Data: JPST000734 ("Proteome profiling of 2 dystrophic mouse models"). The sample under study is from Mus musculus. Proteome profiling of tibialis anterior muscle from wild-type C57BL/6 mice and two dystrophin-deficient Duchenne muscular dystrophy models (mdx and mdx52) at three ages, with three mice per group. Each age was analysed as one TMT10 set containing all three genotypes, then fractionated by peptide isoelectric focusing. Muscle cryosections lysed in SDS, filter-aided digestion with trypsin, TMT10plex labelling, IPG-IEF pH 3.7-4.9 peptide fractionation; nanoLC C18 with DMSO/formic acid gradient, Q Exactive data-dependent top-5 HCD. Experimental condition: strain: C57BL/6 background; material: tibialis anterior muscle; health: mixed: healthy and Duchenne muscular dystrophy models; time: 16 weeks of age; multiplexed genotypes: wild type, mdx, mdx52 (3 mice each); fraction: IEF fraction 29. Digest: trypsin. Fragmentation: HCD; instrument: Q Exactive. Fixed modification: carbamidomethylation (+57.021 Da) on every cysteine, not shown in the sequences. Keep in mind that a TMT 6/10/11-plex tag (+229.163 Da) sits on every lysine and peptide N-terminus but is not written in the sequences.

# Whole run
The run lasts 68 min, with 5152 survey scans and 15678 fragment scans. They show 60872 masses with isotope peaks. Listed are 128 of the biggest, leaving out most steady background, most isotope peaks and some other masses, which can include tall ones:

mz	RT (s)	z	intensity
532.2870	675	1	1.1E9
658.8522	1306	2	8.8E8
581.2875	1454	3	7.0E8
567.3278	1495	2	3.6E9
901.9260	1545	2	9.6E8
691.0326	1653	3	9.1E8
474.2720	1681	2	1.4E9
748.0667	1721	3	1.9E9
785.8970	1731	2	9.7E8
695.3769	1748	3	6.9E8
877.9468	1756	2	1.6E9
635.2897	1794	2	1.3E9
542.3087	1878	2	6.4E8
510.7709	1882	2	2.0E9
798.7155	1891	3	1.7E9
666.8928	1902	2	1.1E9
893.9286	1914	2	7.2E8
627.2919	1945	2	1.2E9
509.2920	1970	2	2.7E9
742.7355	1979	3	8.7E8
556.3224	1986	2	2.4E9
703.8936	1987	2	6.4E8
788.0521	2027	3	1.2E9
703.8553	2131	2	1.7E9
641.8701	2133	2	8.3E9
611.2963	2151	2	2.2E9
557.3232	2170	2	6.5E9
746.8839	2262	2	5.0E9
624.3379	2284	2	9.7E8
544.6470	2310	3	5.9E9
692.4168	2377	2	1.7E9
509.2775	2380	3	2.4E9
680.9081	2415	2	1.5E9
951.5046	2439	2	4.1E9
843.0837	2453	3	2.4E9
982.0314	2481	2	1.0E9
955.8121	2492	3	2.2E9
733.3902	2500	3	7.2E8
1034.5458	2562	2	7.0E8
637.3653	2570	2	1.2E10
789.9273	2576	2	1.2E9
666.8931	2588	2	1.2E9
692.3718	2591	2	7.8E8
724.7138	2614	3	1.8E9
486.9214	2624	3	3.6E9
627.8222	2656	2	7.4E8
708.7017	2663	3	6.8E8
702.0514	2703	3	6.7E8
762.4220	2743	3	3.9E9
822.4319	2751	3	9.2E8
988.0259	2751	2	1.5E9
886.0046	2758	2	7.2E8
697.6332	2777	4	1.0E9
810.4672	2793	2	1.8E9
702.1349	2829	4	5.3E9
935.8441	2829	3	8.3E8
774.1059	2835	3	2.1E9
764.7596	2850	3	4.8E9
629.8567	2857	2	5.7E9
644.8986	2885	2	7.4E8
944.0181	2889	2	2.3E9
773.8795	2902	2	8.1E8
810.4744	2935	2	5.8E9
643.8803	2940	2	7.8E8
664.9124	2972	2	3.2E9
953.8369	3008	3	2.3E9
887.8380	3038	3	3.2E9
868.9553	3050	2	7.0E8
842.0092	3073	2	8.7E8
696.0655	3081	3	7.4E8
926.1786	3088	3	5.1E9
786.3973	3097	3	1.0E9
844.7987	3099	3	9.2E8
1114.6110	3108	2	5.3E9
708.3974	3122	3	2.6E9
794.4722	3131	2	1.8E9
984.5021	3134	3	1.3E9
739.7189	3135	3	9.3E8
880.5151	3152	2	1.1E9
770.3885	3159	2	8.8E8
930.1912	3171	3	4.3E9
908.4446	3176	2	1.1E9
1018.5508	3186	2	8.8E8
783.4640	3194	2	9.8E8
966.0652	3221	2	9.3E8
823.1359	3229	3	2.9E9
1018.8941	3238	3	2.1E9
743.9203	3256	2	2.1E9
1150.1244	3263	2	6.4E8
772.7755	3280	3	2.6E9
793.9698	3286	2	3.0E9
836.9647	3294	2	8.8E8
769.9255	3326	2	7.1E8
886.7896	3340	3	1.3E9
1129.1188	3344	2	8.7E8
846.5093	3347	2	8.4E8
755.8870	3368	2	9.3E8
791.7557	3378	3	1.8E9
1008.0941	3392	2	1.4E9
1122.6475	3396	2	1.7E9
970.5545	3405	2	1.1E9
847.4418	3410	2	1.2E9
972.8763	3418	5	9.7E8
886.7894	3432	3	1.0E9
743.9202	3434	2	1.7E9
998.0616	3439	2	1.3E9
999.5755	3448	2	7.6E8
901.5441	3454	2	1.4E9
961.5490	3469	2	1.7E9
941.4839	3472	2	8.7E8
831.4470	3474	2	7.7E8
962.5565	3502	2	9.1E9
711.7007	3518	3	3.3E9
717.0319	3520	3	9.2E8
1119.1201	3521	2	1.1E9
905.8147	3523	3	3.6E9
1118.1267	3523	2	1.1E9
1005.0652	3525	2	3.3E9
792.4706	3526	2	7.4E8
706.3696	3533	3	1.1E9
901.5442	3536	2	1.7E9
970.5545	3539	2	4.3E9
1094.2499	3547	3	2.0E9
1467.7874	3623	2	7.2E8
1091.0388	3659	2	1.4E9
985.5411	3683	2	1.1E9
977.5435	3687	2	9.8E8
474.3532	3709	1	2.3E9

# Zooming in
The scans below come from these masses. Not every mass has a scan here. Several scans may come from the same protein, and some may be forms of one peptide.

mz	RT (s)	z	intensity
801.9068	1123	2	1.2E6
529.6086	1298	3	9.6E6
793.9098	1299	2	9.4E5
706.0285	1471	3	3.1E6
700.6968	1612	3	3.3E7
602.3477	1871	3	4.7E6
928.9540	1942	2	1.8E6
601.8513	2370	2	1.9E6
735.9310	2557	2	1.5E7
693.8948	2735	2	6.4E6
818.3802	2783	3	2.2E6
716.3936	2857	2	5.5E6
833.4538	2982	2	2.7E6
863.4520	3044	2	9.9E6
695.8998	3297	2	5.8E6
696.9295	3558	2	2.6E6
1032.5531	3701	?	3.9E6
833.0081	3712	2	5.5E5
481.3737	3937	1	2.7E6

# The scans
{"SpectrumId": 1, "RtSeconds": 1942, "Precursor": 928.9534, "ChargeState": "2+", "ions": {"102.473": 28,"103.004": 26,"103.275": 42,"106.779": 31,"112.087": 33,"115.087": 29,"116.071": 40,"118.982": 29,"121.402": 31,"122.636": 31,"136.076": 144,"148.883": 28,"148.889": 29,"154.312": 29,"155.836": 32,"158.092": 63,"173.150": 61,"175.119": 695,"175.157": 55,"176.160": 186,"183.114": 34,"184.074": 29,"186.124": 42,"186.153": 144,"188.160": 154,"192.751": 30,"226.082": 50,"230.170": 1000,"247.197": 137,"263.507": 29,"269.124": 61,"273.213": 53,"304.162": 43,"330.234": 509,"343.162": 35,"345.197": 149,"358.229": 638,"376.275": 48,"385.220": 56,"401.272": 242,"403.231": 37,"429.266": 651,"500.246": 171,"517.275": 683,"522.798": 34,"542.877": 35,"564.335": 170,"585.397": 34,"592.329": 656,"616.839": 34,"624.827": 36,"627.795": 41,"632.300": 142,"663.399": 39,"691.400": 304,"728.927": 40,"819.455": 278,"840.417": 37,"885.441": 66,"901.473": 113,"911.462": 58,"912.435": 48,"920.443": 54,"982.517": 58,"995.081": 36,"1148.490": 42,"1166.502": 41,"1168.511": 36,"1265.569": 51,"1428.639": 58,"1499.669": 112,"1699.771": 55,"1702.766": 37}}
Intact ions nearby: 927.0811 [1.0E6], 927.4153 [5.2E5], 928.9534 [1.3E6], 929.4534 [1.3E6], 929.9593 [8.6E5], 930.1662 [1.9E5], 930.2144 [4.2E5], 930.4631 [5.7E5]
Identified fragments: 175.119 = y1 +R, 304.162 = y2 +E, 403.231 = y3 +V, 517.275 = y4 +N, 632.300 = y5 +D, 1166.502 = y9, 1265.569 = y10 +V, 1428.639 = y11 +Y, 1499.669 = y12 +A, 358.229 = b1 +Q, 429.266 = b2 +A, 592.329 = b3 +Y, 691.400 = b4 +V, 819.455 = b5 +Q, 982.517 = b6 +Y, 158.092 = y1-NH3, 385.220 = y3-H2O, 500.246 = y4-NH3, 1148.490 = y9-H2O, 330.234 = a1, 401.272 = a2, 564.335 = a3, 663.399 = a4, 920.443 = precursor-NH3^2, 343.162 = int. NVE, 112.087 = Imm-R-NH3, 136.076 = Imm-Y, 230.170 = tag ion
Peptide call: QAYVQYNEDNVER - 0.99
Source protein: Cytoplasmic dynein 2 intermediate chain 1 (Dync2i1, Q8C761)

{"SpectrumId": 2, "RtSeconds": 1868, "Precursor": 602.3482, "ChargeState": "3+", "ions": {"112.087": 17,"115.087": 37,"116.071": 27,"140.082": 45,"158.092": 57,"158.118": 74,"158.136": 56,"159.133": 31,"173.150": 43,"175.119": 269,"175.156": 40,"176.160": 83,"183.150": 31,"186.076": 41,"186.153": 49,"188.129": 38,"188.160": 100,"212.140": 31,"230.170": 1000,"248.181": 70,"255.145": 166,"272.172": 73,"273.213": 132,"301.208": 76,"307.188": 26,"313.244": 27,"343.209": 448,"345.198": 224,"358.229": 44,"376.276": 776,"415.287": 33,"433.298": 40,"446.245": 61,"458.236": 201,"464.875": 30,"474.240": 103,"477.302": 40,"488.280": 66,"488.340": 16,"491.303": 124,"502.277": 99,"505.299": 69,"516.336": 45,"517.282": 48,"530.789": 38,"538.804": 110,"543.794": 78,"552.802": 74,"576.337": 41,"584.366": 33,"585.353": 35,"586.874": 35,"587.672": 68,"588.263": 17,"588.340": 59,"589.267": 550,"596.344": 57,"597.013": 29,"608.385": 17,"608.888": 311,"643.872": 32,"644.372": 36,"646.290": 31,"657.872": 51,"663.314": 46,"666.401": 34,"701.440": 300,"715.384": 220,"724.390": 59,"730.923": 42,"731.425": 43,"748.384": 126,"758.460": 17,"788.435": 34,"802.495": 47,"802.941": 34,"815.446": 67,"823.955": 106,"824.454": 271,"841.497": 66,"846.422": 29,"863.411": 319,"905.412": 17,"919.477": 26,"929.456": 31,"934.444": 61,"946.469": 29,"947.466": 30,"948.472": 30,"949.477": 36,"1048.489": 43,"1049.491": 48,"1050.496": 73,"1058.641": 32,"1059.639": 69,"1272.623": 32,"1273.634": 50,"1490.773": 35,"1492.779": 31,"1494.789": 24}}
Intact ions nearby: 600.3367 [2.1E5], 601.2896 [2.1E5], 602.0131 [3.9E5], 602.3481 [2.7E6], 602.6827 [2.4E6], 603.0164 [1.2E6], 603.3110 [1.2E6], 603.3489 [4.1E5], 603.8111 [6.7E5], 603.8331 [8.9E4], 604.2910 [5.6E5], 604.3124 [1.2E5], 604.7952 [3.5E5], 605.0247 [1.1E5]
Identified fragments: 376.276 = y1 +K, 491.303 = y2 +D, 701.440 = y4 +PL, 802.495 = y5 +T, 608.888 = y7^2 +GK, 666.401 = y8^2 +D, 730.923 = y9^2 +E, 345.198 = b1 +D, 474.240 = b2 +E, 589.267 = b3 +D, 646.290 = b4 +G, 502.277 = b5^2 +K, 552.802 = b6^2 +T, 657.872 = b8^2 +PL, 715.384 = b9^2 +D, 543.794 = b6-H2O^2, 446.245 = a2, 596.344 = precursor-H2O^3, 516.336 = int. GKT, 230.170 = tag ion, 731.425 = y9^2 13C
Peptide call: DEDGKTPLDK - 0.99
Source protein: E3 ubiquitin-protein ligase HECTD1 (Hectd1, Q69ZR2)

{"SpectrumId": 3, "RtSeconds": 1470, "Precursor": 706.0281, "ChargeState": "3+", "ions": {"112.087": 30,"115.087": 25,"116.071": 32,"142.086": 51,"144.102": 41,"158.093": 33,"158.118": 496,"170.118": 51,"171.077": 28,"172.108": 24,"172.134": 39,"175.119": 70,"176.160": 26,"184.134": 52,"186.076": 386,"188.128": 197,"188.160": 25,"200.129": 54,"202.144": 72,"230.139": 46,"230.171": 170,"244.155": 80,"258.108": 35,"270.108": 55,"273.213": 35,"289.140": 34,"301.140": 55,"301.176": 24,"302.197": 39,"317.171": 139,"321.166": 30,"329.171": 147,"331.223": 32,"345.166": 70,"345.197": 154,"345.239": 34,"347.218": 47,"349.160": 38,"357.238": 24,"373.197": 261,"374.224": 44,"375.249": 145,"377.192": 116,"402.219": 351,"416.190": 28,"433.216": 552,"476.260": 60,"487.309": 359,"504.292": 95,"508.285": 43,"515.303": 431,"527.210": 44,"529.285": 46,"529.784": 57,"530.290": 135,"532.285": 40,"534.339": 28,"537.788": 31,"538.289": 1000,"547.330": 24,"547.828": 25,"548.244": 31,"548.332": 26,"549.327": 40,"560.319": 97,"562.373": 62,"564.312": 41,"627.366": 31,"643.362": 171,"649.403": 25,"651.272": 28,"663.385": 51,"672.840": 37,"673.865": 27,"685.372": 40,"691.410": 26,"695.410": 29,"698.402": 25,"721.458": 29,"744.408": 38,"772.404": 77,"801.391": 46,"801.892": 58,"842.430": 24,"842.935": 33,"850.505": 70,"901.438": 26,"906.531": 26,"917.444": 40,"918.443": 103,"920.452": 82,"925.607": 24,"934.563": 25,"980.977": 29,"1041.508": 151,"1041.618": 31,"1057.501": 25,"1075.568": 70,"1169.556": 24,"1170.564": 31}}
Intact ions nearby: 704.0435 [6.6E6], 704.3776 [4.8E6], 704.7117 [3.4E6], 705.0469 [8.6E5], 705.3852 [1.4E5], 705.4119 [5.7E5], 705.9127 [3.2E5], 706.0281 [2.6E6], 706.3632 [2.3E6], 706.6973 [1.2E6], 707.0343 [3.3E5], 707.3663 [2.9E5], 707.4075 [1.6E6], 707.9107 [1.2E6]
Identified fragments: 175.119 = y1 +R, 433.216 = y5, 548.244 = y6 +D, 1075.568 = y9 +P(ox)GK, 538.289 = y9^2, 672.840 = y12^2 +PGD, 801.391 = y15^2 +P(ox)GS, 345.197 = b1 +D, 402.219 = b2 +G, 515.303 = b3 +I, 685.372 = b5 +P(ox)G, 772.404 = b6 +S, 1041.508 = b9 +PGD, 842.430 = b13^2, 158.093 = y1-NH3, 416.190 = y5-NH3, 529.285 = y9-H2O^2, 374.224 = a2, 487.309 = a3, 744.408 = a6, 171.077 = int. P(ox)G, 258.108 = int. P(ox)GS, 270.108 = int. PGD, 527.210 = int. P(ox)GSPGD, 643.362 = int. DP(ox)GK, 112.087 = Imm-R-NH3, 230.171 = tag ion, 529.784 = y9-H2O^2 13C, 801.892 = y15^2 13C, 842.935 = b13^2 13C
Peptide call: DGIP(ox)GSPGDP(ox)GKDGGSGR - 0.75
Source protein: Collagen alpha-3(VI) chain (Col6a3, E9PWQ3), if the peptide is right

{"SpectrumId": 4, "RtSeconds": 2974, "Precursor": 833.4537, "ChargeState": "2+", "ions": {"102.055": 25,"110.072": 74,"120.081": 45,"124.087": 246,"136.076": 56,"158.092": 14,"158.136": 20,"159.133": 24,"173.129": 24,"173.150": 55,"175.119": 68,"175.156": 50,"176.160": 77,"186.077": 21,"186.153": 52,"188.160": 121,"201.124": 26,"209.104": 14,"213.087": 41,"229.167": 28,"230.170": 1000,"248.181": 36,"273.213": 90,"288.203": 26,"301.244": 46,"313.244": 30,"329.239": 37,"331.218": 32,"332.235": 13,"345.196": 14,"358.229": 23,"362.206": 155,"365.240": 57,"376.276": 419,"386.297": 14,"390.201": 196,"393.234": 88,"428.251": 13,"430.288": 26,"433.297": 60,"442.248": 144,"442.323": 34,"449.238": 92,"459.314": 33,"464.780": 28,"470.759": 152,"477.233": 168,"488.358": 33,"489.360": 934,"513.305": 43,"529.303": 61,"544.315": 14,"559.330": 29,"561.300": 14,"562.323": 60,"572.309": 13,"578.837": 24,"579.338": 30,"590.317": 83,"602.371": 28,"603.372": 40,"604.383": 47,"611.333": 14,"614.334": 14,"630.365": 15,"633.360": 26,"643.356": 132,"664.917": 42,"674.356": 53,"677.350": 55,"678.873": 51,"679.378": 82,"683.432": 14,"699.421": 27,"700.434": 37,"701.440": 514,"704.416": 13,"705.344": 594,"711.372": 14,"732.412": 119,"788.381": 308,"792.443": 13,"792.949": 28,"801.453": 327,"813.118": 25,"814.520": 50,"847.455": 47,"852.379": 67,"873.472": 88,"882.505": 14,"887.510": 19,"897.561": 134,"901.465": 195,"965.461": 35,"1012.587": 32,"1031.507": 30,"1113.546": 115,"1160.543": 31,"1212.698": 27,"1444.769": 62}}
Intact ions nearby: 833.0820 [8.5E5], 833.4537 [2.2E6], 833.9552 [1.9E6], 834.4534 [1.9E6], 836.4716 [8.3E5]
Identified fragments: 376.276 = y1 +K, 489.360 = y2 +L, 604.383 = y3 +D, 701.440 = y4 +P, 814.520 = y5 +I, 390.201 = b1 +C, 477.233 = b2 +S, 590.317 = b3 +L, 705.344 = b4 +D, 852.379 = b5 +M(ox), 965.461 = b6 +I, 683.432 = y4-H2O, 897.561 = y6-CH4SO, 1012.587 = y7-CH4SO, 1212.698 = y9-CH4SO, 572.309 = b3-H2O, 788.381 = b5-CH4SO, 901.465 = b6-CH4SO, 1113.546 = b8-CH4SO, 362.206 = a1, 449.238 = a2, 562.323 = a3, 677.350 = a4, 801.453 = precursor-CH4SO^2, 230.170 = tag ion
Peptide call: CSLDM(ox)IPDLK - 0.99
Source protein: Myoferlin (Myof, Q69ZN7)

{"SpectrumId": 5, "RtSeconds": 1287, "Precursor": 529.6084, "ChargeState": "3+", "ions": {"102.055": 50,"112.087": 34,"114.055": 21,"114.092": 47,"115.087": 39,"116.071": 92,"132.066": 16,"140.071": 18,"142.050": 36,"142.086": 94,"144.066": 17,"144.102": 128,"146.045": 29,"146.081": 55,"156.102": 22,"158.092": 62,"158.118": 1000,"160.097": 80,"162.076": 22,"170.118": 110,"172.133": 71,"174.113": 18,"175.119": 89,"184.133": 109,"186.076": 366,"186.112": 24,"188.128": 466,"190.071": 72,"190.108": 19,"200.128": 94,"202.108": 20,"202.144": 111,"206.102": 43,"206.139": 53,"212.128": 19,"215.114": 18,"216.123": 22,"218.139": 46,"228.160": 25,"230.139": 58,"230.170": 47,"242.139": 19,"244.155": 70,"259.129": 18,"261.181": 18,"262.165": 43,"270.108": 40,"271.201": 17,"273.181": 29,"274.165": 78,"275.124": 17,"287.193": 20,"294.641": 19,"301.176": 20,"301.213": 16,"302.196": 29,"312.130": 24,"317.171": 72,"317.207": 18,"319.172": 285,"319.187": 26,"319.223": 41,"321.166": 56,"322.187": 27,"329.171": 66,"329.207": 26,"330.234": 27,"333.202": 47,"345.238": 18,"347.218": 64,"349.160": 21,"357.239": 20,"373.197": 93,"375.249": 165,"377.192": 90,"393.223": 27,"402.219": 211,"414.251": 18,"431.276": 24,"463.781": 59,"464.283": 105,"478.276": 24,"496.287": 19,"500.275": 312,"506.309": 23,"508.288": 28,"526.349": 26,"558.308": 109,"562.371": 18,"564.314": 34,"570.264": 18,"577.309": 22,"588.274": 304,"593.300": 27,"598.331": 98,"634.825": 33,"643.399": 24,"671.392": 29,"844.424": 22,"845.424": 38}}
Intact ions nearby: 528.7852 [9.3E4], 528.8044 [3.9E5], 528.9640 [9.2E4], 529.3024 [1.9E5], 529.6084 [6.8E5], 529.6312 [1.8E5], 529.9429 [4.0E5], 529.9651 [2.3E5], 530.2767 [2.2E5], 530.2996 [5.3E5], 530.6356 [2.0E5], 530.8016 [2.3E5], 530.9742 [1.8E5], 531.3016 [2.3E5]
Identified fragments: 175.119 = y1 +R, 319.172 = y3 +SG, 588.274 = y6 +PGD, 294.641 = y6^2, 593.300 = y12^2, 287.193 = b1 +G, 402.219 = b2 +D, 558.308 = b4 +VG, 671.392 = b5 +I, 414.251 = b6^2 +R, 500.275 = b8^2 +GD, 577.309 = b10^2 +PG, 634.825 = b11^2 +D, 158.092 = y1-NH3, 215.114 = y2-NH3, 570.264 = y6-H2O, 643.399 = a5, 270.108 = int. GDP, 112.087 = Imm-R-NH3, 230.170 = tag ion
Peptide call: GDVGIRGDPGDSGR - 0.99
Source protein: Collagen alpha-3(VI) chain (Col6a3, E9PWQ3)

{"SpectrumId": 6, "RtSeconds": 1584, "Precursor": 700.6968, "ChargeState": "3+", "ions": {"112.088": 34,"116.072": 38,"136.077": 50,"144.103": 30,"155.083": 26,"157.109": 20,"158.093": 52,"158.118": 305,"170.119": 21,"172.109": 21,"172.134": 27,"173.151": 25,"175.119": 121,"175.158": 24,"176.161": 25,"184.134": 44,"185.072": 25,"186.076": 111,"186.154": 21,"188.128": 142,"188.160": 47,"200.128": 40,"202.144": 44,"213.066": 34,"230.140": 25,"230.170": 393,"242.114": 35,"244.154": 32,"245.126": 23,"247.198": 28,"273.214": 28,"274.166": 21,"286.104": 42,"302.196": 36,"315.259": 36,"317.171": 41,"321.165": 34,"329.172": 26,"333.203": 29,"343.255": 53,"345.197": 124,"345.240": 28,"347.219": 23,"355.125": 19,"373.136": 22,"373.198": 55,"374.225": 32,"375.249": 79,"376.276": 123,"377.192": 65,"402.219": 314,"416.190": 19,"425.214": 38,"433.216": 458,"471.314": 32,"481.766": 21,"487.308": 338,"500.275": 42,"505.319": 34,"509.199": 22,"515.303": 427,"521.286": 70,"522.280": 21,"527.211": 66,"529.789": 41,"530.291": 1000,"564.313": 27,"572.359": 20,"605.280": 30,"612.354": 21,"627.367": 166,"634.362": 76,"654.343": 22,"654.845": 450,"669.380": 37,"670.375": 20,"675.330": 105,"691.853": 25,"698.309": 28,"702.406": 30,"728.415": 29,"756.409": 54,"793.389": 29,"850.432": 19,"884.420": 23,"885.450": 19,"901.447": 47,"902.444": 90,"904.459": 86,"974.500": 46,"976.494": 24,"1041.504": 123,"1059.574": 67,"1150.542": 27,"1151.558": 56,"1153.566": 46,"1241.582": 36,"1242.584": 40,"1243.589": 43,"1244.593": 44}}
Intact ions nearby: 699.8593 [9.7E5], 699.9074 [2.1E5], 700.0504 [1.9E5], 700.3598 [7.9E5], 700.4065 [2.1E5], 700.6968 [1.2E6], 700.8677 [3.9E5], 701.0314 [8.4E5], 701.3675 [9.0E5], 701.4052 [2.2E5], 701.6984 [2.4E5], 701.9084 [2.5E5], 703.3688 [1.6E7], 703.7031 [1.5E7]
Identified fragments: 175.119 = y1 +R, 433.216 = y5, 481.766 = y8^2 +GKD, 1059.574 = y9 +P, 530.291 = y9^2, 793.389 = y15^2, 345.197 = b1 +D, 402.219 = b2 +G, 515.303 = b3 +I, 612.354 = b4 +P, 669.380 = b5 +G, 756.409 = b6 +S, 1041.504 = b9 +P(ox)GD, 157.109 = y1-H2O, 158.093 = y1-NH3, 416.190 = y5-NH3, 521.286 = y9-H2O^2, 374.225 = a2, 487.308 = a3, 728.415 = a6, 155.083 = int. PG, 242.114 = int. PGS, 286.104 = int. P(ox)GD, 373.136 = int. SP(ox)GD, 527.211 = int. PGSP(ox)GD, 627.367 = int. DPGK, 112.088 = Imm-R-NH3, 230.170 = tag ion
Peptide call: DGIPGSP(ox)GDPGKDGGSGR - 0.70
Source protein: Collagen alpha-3(VI) chain (Col6a3, E9PWQ3), if the peptide is right

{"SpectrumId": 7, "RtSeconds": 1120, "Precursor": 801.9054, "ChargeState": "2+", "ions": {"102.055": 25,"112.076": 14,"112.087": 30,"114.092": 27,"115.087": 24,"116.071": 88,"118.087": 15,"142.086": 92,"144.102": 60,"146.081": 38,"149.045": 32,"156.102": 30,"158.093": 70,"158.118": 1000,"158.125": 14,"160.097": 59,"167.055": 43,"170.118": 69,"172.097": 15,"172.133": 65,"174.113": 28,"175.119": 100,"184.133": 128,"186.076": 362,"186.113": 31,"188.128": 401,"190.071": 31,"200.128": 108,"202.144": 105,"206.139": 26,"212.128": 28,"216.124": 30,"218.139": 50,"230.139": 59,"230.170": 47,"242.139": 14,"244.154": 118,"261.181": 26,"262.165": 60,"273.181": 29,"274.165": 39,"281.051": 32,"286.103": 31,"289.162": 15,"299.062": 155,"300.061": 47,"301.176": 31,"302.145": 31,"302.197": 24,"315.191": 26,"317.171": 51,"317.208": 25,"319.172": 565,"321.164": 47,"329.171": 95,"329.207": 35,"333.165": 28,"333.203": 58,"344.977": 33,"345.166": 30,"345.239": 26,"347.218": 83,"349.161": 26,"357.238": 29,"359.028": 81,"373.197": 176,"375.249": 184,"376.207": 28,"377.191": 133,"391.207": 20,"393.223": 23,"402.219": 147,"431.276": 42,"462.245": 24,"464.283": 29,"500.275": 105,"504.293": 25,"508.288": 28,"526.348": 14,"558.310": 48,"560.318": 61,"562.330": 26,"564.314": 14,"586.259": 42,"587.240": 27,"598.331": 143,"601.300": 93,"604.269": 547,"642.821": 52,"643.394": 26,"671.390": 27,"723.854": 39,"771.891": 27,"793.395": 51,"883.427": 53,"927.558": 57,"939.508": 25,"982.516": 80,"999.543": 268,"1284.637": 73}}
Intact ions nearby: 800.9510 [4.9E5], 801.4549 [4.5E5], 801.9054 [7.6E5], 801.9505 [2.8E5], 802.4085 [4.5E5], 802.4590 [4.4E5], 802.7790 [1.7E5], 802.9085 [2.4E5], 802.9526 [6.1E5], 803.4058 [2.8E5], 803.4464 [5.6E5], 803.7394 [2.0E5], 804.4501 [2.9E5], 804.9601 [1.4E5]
Identified fragments: 175.119 = y1 +R, 319.172 = y3 +SG, 604.269 = y6 +P(ox)GD, 601.300 = y12^2, 402.219 = b2 +GD, 558.310 = b4 +VG, 671.390 = b5 +I, 999.543 = b8 +RGD, 500.275 = b8^2, 1284.637 = b11 +P(ox)GD, 642.821 = b11^2, 158.093 = y1-NH3, 302.145 = y3-NH3, 586.259 = y6-H2O, 587.240 = y6-NH3, 982.516 = b8-NH3, 643.394 = a5, 793.395 = precursor-NH3^2, 286.103 = int. GDP(ox), 112.087 = Imm-R-NH3, 230.170 = tag ion
Peptide call: GDVGIRGDP(ox)GDSGR - 0.40
Source protein: Collagen alpha-3(VI) chain (Col6a3, E9PWQ3), if the peptide is right

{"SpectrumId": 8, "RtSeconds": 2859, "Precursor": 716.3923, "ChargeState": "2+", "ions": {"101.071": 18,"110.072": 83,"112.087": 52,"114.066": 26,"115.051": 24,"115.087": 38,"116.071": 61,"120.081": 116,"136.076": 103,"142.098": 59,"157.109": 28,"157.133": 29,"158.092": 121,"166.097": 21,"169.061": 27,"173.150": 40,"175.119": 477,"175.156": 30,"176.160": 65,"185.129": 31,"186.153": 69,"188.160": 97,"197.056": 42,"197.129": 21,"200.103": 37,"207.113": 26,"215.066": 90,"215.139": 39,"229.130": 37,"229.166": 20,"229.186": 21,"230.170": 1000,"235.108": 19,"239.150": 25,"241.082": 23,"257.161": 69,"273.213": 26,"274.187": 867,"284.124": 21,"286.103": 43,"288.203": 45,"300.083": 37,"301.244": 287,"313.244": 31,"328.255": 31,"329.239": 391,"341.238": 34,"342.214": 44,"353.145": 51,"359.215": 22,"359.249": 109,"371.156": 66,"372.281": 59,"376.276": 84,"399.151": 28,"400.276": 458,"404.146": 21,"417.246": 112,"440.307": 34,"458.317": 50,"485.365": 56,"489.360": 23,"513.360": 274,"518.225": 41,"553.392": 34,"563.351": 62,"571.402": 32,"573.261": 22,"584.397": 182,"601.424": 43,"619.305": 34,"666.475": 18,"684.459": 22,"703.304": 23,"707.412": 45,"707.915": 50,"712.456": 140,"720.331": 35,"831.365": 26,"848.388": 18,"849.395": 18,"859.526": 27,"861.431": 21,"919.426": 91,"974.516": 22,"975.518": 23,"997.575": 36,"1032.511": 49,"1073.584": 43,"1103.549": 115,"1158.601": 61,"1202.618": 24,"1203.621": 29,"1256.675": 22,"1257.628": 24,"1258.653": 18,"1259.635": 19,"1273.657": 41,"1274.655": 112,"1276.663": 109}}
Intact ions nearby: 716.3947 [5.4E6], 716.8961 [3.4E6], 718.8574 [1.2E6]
Identified fragments: 175.119 = y1 +R, 274.187 = y2 +V, 573.261 = y5 +SDD(-h2o), 720.331 = y6 +F, 848.388 = y7 +Q, 919.426 = y8 +A, 1032.511 = y9 +I, 1103.549 = y10 +A, 329.239 = b1 +V, 400.276 = b2 +A, 513.360 = b3 +I, 584.397 = b4 +A, 712.456 = b5 +Q, 859.526 = b6 +F, 1158.601 = b9 +SDD(-h2o), 157.109 = y1-H2O, 158.092 = y1-NH3, 257.161 = y2-NH3, 703.304 = y6-NH3, 831.365 = y7-NH3, 301.244 = a1, 372.281 = a2, 485.365 = a3, 684.459 = a5, 157.133 = int. AI-CO, 185.129 = int. AI, 200.103 = int. AQ, 207.113 = int. FS-CO, 235.108 = int. FS, 300.083 = int. SDD(-h2o), 399.151 = int. SDD(-h2o)V, 101.071 = Imm-Q, 112.087 = Imm-R-NH3, 120.081 = Imm-F, 230.170 = tag ion, 849.395 = y7 13C
Peptide call: VAIAQFSDD(-h2o)VR - 0.40; else VAIAQFSD(-h2o)DVR - 0.40; else VAIAQFS(-h2o)DDVR - 0.05
The fragments leave the site open.
Source protein: Collagen alpha-3(VI) chain (Col6a3, E9PWQ3)

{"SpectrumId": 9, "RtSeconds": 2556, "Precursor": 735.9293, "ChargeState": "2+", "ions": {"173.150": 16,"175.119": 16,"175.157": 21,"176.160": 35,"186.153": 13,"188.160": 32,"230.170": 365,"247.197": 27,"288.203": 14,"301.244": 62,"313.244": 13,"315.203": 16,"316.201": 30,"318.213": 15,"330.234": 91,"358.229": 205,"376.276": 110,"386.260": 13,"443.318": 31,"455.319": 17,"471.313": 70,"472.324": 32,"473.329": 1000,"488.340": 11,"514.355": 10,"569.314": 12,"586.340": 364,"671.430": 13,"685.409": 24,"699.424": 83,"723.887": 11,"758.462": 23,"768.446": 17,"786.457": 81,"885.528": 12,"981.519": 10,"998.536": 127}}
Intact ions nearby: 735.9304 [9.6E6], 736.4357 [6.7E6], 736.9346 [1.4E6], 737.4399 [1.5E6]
Identified fragments: 376.276 = y1 +K, 473.329 = y2 +P, 685.409 = y4 +PD, 885.528 = y6 +LS, 358.229 = b1 +Q, 471.313 = b2 +L, 586.340 = b3 +D, 699.424 = b4 +L, 786.457 = b5 +S, 998.536 = b7 +PD, 455.319 = y2-H2O, 569.314 = b3-NH3, 768.446 = b5-H2O, 330.234 = a1, 443.318 = a2, 671.430 = a4, 758.462 = a5, 230.170 = tag ion
Peptide call: QLDLSPDPK - 0.90
Source protein: Collagen alpha-3(VI) chain (Col6a3, E9PWQ3)

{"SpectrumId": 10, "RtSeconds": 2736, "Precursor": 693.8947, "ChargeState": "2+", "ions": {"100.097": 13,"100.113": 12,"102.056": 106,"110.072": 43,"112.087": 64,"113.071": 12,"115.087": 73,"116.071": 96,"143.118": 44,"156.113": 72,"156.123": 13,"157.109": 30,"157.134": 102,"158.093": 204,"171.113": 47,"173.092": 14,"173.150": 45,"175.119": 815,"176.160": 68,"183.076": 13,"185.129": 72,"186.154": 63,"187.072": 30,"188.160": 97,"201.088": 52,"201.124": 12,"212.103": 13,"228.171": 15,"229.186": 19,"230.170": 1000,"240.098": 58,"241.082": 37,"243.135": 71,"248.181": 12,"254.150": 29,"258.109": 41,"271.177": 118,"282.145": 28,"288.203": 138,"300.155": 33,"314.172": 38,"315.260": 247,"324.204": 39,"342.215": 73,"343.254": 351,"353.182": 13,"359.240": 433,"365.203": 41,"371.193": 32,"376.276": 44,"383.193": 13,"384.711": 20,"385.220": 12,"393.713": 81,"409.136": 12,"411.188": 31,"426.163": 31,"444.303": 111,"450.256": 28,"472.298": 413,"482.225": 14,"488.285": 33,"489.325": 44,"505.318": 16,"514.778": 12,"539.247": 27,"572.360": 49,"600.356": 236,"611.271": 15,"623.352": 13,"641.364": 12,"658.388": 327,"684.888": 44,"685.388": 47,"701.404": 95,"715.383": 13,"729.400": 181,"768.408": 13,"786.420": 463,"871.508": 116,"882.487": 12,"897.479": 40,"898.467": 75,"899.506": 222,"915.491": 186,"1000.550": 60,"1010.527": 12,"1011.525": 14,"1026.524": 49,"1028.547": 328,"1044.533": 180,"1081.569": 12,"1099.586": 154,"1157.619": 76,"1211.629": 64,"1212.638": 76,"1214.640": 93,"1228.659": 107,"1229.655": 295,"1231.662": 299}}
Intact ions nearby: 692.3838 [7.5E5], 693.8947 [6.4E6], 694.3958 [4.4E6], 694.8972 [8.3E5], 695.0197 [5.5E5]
Identified fragments: 175.119 = y1 +R, 288.203 = y2 +L, 359.240 = y3 +A, 488.285 = y4 +E, 658.388 = y6 +GL, 915.491 = y8 +QE, 1044.533 = y9 +E, 343.254 = b1 +L, 472.298 = b2 +E, 600.356 = b3 +Q, 729.400 = b4 +E, 786.420 = b5 +G, 899.506 = b6 +L, 1028.547 = b7 +E, 1099.586 = b8 +A, 157.109 = y1-H2O, 158.093 = y1-NH3, 271.177 = y2-NH3, 342.215 = y3-NH3, 641.364 = y6-NH3, 897.479 = y8-H2O, 898.467 = y8-NH3, 1026.524 = y9-H2O, 768.408 = b5-H2O, 1010.527 = b7-H2O, 1011.525 = b7-NH3, 1081.569 = b8-H2O, 315.260 = a1, 444.303 = a2, 572.360 = a3, 701.404 = a4, 871.508 = a6, 1000.550 = a7, 684.888 = precursor-H2O^2, 685.388 = precursor-NH3^2, 143.118 = int. GL-CO, 157.134 = int. AL-CO, 171.113 = int. GL, 173.092 = int. EA-CO, 183.076 = int. EA-H2O, 185.129 = int. AL, 187.072 = int. EG, 201.088 = int. EA, 240.098 = int. EQ-H2O, 243.135 = int. LE, 258.109 = int. EQ, 282.145 = int. EGL-H2O, 300.155 = int. EGL, 314.172 = int. LEA, 371.193 = int. GLEA, 102.056 = Imm-E, 112.087 = Imm-R-NH3, 230.170 = tag ion
Peptide call: LEQEGLEALR - 0.99
Source protein: Secernin-2 (Scrn2, Q8VCA8)

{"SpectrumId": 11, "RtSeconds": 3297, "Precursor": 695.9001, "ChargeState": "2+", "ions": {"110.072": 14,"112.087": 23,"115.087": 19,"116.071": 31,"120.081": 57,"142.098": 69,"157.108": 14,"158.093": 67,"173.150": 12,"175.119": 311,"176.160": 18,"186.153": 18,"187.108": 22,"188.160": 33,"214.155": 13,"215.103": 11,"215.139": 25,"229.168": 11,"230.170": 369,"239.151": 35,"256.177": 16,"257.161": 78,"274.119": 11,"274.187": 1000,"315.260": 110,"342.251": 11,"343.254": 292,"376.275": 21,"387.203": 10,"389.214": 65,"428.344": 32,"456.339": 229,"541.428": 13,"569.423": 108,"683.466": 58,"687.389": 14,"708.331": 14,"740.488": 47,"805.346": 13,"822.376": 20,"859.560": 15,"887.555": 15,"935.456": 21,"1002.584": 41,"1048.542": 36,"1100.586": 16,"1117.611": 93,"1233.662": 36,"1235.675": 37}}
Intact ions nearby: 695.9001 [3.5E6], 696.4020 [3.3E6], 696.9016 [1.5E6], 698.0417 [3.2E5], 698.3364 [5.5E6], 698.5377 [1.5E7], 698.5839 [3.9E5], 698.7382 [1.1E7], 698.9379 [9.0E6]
Identified fragments: 175.119 = y1 +R, 274.187 = y2 +V, 389.214 = y3 +D, 708.331 = y6 +GFD, 822.376 = y7 +N, 935.456 = y8 +L, 1048.542 = y9 +L, 343.254 = b1 +L, 456.339 = b2 +L, 569.423 = b3 +L, 683.466 = b4 +N, 740.488 = b5 +G, 887.555 = b6 +F, 1002.584 = b7 +D, 1117.611 = b8 +D, 157.108 = y1-H2O, 158.093 = y1-NH3, 256.177 = y2-H2O, 257.161 = y2-NH3, 805.346 = y7-NH3, 1100.586 = b8-NH3, 315.260 = a1, 428.344 = a2, 541.428 = a3, 859.560 = a6, 687.389 = precursor-NH3^2, 187.108 = int. DV-CO, 215.103 = int. DV, 112.087 = Imm-R-NH3, 120.081 = Imm-F, 230.170 = tag ion
Peptide call: LLLNGFDDVR - 0.99
Source protein: Ankyrin repeat and SAM domain-containing protein 1A (Anks1a, P59672)

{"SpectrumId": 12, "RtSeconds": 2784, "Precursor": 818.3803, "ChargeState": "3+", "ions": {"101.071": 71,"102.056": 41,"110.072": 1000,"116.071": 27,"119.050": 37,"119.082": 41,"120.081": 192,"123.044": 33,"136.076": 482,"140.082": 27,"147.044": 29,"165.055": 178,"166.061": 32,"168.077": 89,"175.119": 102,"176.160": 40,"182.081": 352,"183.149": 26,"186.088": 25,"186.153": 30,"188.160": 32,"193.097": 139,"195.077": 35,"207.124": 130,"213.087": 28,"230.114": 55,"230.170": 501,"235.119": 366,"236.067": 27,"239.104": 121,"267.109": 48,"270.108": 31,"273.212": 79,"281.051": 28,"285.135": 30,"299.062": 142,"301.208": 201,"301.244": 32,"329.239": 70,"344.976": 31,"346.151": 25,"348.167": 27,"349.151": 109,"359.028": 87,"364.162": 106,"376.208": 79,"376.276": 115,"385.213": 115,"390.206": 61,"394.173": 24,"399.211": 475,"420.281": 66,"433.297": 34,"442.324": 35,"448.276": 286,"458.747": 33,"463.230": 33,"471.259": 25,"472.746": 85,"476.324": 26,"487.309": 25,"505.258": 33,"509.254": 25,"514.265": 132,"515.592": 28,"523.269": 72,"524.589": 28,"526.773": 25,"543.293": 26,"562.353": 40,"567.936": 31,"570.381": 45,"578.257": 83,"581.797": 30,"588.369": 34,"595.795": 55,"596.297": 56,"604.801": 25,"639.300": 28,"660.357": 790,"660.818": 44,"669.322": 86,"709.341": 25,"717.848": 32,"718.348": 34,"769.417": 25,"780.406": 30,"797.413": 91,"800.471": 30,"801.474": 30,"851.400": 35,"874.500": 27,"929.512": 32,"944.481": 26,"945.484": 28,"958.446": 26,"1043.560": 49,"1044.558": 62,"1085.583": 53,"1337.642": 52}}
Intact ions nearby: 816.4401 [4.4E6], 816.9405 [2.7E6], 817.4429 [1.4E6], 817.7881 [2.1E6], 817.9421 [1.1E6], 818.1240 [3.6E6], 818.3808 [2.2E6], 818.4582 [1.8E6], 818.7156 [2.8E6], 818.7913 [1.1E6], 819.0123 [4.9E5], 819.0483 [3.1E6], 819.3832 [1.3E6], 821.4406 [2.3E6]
Identified fragments: 182.081 = y1 +Y, 239.104 = y2 +G, 301.208 = b1 +A, 448.276 = b2 +F, 660.357 = b4 +PD, 797.413 = b5 +H, 399.211 = b5^2, 944.481 = b6 +F, 472.746 = b6^2, 523.269 = b7^2 +T, 604.801 = b8^2 +Y, 1337.642 = b9 +E, 669.322 = b9^2, 717.848 = b10^2 +P, 349.151 = y3-H2O, 390.206 = b5-H2O^2, 514.265 = b7-H2O^2, 595.795 = b8-H2O^2, 273.212 = a1, 420.281 = a2, 769.417 = a5, 186.088 = int. QG, 207.124 = int. PH-CO, 213.087 = int. PD, 230.114 = int. TQ, 235.119 = int. PH, 267.109 = int. HE, 285.135 = int. HF, 346.151 = int. EPH-H2O, 364.162 = int. EPH, 463.230 = int. PHEV, 578.257 = int. PHEVD, 101.071 = Imm-Q, 102.056 = Imm-E, 110.072 = Imm-H, 120.081 = Imm-F, 136.076 = Imm-Y, 230.170 = tag ion, 596.297 = b8-H2O^2 13C, 718.348 = b10^2 13C, 945.484 = b6 13C
Peptide call: AFPDHFTYEPHEVDATQGY - 0.99
Source protein: Glycogen [starch] synthase, muscle (Gys1, Q9Z1E4)

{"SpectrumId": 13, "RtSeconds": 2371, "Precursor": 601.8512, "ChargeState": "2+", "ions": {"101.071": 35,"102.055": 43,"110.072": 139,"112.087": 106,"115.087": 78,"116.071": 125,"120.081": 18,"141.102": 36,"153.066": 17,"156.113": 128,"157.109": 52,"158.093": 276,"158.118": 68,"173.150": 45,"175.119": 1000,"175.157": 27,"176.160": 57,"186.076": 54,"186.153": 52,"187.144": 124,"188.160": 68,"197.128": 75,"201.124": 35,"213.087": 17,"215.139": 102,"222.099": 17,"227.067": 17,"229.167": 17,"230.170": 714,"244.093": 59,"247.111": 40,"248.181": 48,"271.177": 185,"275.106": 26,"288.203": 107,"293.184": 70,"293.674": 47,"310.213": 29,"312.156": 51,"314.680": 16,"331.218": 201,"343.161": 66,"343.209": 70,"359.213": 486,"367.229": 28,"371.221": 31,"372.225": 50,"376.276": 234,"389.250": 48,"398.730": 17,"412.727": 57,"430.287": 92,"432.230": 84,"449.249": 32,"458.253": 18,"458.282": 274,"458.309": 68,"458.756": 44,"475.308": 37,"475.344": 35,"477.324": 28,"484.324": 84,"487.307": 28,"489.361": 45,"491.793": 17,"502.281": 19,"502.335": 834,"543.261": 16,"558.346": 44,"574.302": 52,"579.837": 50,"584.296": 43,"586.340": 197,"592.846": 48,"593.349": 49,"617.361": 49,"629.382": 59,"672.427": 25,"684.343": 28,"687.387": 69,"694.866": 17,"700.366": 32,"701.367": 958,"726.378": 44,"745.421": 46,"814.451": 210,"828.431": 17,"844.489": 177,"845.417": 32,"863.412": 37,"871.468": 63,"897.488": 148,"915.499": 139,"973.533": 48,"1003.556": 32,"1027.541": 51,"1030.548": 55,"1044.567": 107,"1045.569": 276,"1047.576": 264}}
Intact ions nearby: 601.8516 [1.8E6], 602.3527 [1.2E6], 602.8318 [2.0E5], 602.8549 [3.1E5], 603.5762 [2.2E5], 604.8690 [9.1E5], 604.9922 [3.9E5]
Identified fragments: 175.119 = y1 +R, 288.203 = y2 +L, 389.250 = y3 +T, 502.335 = y4 +L, 617.361 = y5 +D, 745.421 = y6 +Q, 844.489 = y7 +V, 359.213 = b1 +E, 458.282 = b2 +V, 586.340 = b3 +Q, 701.367 = b4 +D, 814.451 = b5 +L, 915.499 = b6 +T, 157.109 = y1-H2O, 158.093 = y1-NH3, 271.177 = y2-NH3, 372.225 = y3-NH3, 484.324 = y4-H2O, 684.343 = b4-NH3, 897.488 = b6-H2O, 331.218 = a1, 430.287 = a2, 558.346 = a3, 592.846 = precursor-H2O^2, 187.144 = int. LT-CO, 197.128 = int. LT-H2O, 215.139 = int. LT, 244.093 = int. QD, 343.161 = int. VQD, 101.071 = Imm-Q, 102.055 = Imm-E, 112.087 = Imm-R-NH3, 230.170 = tag ion, 593.349 = precursor-H2O^2 13C
Peptide call: EVQDLTLR - 0.99
Source protein: GrpE protein homolog 2, mitochondrial (Grpel2, O88396)

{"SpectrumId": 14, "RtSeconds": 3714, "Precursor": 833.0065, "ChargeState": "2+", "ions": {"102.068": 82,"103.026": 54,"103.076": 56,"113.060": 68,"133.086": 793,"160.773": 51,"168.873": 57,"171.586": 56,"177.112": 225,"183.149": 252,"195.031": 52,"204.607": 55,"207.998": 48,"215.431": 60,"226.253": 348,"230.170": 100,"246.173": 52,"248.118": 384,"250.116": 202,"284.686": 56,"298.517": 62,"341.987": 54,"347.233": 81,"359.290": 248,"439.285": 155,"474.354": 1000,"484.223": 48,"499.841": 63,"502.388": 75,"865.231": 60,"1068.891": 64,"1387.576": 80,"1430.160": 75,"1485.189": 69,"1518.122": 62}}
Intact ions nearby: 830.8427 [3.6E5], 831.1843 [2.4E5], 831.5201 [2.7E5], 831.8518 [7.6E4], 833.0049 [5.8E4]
Identified fragments: no ion series assigned
Peptide call: unknown

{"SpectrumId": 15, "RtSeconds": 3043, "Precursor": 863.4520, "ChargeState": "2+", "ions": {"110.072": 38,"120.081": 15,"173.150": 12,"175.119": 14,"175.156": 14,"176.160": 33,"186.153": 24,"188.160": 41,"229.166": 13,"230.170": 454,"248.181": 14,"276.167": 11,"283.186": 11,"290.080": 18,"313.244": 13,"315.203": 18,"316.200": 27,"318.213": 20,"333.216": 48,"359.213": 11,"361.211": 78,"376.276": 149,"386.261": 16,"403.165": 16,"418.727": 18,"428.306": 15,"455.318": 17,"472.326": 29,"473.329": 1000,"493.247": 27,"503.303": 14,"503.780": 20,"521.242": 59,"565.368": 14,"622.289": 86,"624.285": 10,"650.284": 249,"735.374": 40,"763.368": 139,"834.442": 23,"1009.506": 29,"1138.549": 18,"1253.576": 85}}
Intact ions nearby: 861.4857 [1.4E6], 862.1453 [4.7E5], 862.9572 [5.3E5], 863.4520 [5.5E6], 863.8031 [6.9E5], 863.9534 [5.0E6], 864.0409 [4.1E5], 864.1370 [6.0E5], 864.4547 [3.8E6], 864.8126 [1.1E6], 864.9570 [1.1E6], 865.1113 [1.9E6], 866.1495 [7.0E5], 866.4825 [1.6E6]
Identified fragments: 376.276 = y1 +K, 473.329 = y2 +P, 361.211 = b1 +M, 521.242 = b2 +C, 650.284 = b3 +E, 763.368 = b4 +I, 1009.506 = b6 +VF, 1138.549 = b7 +E, 1253.576 = b8 +D, 455.318 = y2-H2O, 333.216 = a1, 493.247 = a2, 622.289 = a3, 735.374 = a4, 290.080 = int. CE, 403.165 = int. CEI, 120.081 = Imm-F, 230.170 = tag ion
Peptide call: MCEIVFEDPK - 0.99
Source protein: Bifunctional glutamate/proline--tRNA ligase (Eprs1, Q8CGC7)

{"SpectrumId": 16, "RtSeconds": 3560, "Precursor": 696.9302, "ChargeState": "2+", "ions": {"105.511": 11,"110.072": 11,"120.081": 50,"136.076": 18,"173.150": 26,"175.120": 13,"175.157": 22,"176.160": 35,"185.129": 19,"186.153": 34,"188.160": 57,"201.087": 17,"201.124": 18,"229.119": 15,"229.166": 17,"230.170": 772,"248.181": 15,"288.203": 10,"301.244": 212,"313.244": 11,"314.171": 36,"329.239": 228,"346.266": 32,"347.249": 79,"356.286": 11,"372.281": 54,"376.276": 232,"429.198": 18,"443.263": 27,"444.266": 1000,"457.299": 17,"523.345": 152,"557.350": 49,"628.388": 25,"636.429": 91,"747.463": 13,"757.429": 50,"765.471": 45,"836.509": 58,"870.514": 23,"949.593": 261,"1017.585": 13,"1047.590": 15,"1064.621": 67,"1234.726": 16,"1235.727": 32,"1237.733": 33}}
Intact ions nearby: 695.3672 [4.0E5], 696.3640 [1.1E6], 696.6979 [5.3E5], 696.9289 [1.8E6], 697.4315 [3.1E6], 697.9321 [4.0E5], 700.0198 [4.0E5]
Identified fragments: 376.276 = y1 +K, 523.345 = y2 +F, 636.429 = y3 +L, 765.471 = y4 +E, 836.509 = y5 +A, 949.593 = y6 +L, 1064.621 = y7 +N(deam), 329.239 = b1 +V, 444.266 = b2 +N(deam), 557.350 = b3 +L, 628.388 = b4 +A, 757.429 = b5 +E, 870.514 = b6 +L, 1017.585 = b7 +F, 747.463 = y4-H2O, 1047.590 = y7-NH3, 301.244 = a1, 185.129 = int. LA, 201.087 = int. AE, 201.124 = int. N(deam)L-CO, 229.119 = int. N(deam)L, 314.171 = int. LAE, 429.198 = int. N(deam)LAE, 120.081 = Imm-F, 230.170 = tag ion
Peptide call: VN(deam)LAELFK - 0.99
Source protein: Peroxiredoxin-5, mitochondrial (Prdx5, P99029)

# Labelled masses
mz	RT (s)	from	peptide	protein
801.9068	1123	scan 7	GDVGIRGDP(ox)GDSGR (only a guess)	Col6a3, if the peptide is right
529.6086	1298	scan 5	GDVGIRGDPGDSGR	Col6a3
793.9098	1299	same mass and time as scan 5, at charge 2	GDVGIRGDPGDSGR	Col6a3
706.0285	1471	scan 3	DGIP(ox)GSPGDP(ox)GKDGGSGR (uncertain)	Col6a3, if the peptide is right
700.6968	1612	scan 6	DGIPGSP(ox)GDPGKDGGSGR (uncertain)	Col6a3, if the peptide is right
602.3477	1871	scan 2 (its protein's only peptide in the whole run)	DEDGKTPLDK	Hectd1 (rests on one peptide)
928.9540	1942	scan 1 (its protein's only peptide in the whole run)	QAYVQYNEDNVER	Dync2i1 (rests on one peptide)
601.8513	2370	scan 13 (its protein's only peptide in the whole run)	EVQDLTLR	Grpel2 (rests on one peptide)
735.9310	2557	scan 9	QLDLSPDPK	Col6a3
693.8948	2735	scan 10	LEQEGLEALR	Scrn2
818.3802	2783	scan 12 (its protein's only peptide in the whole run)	AFPDHFTYEPHEVDATQGY	Gys1 (rests on one peptide)
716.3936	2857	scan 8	VAIAQFSDD(-h2o)VR (site uncertain)	Col6a3
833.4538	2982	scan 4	CSLDM(ox)IPDLK	Myof
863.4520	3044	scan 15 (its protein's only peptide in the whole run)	MCEIVFEDPK	Eprs1 (rests on one peptide)
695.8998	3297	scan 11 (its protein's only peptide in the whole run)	LLLNGFDDVR	Anks1a (rests on one peptide)
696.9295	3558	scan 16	VN(deam)LAELFK	Prdx5
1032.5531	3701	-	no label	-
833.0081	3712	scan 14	no label	-
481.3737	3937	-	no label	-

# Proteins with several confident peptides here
- Scans 5, 8 and 9: 3 peptides of Collagen alpha-3(VI) chain (Col6a3, E9PWQ3). These scans cover residues 874-884, 2146-2159 and 2645-2653 of its 3284 residues. Scans 3, 6 and 7 may belong here too.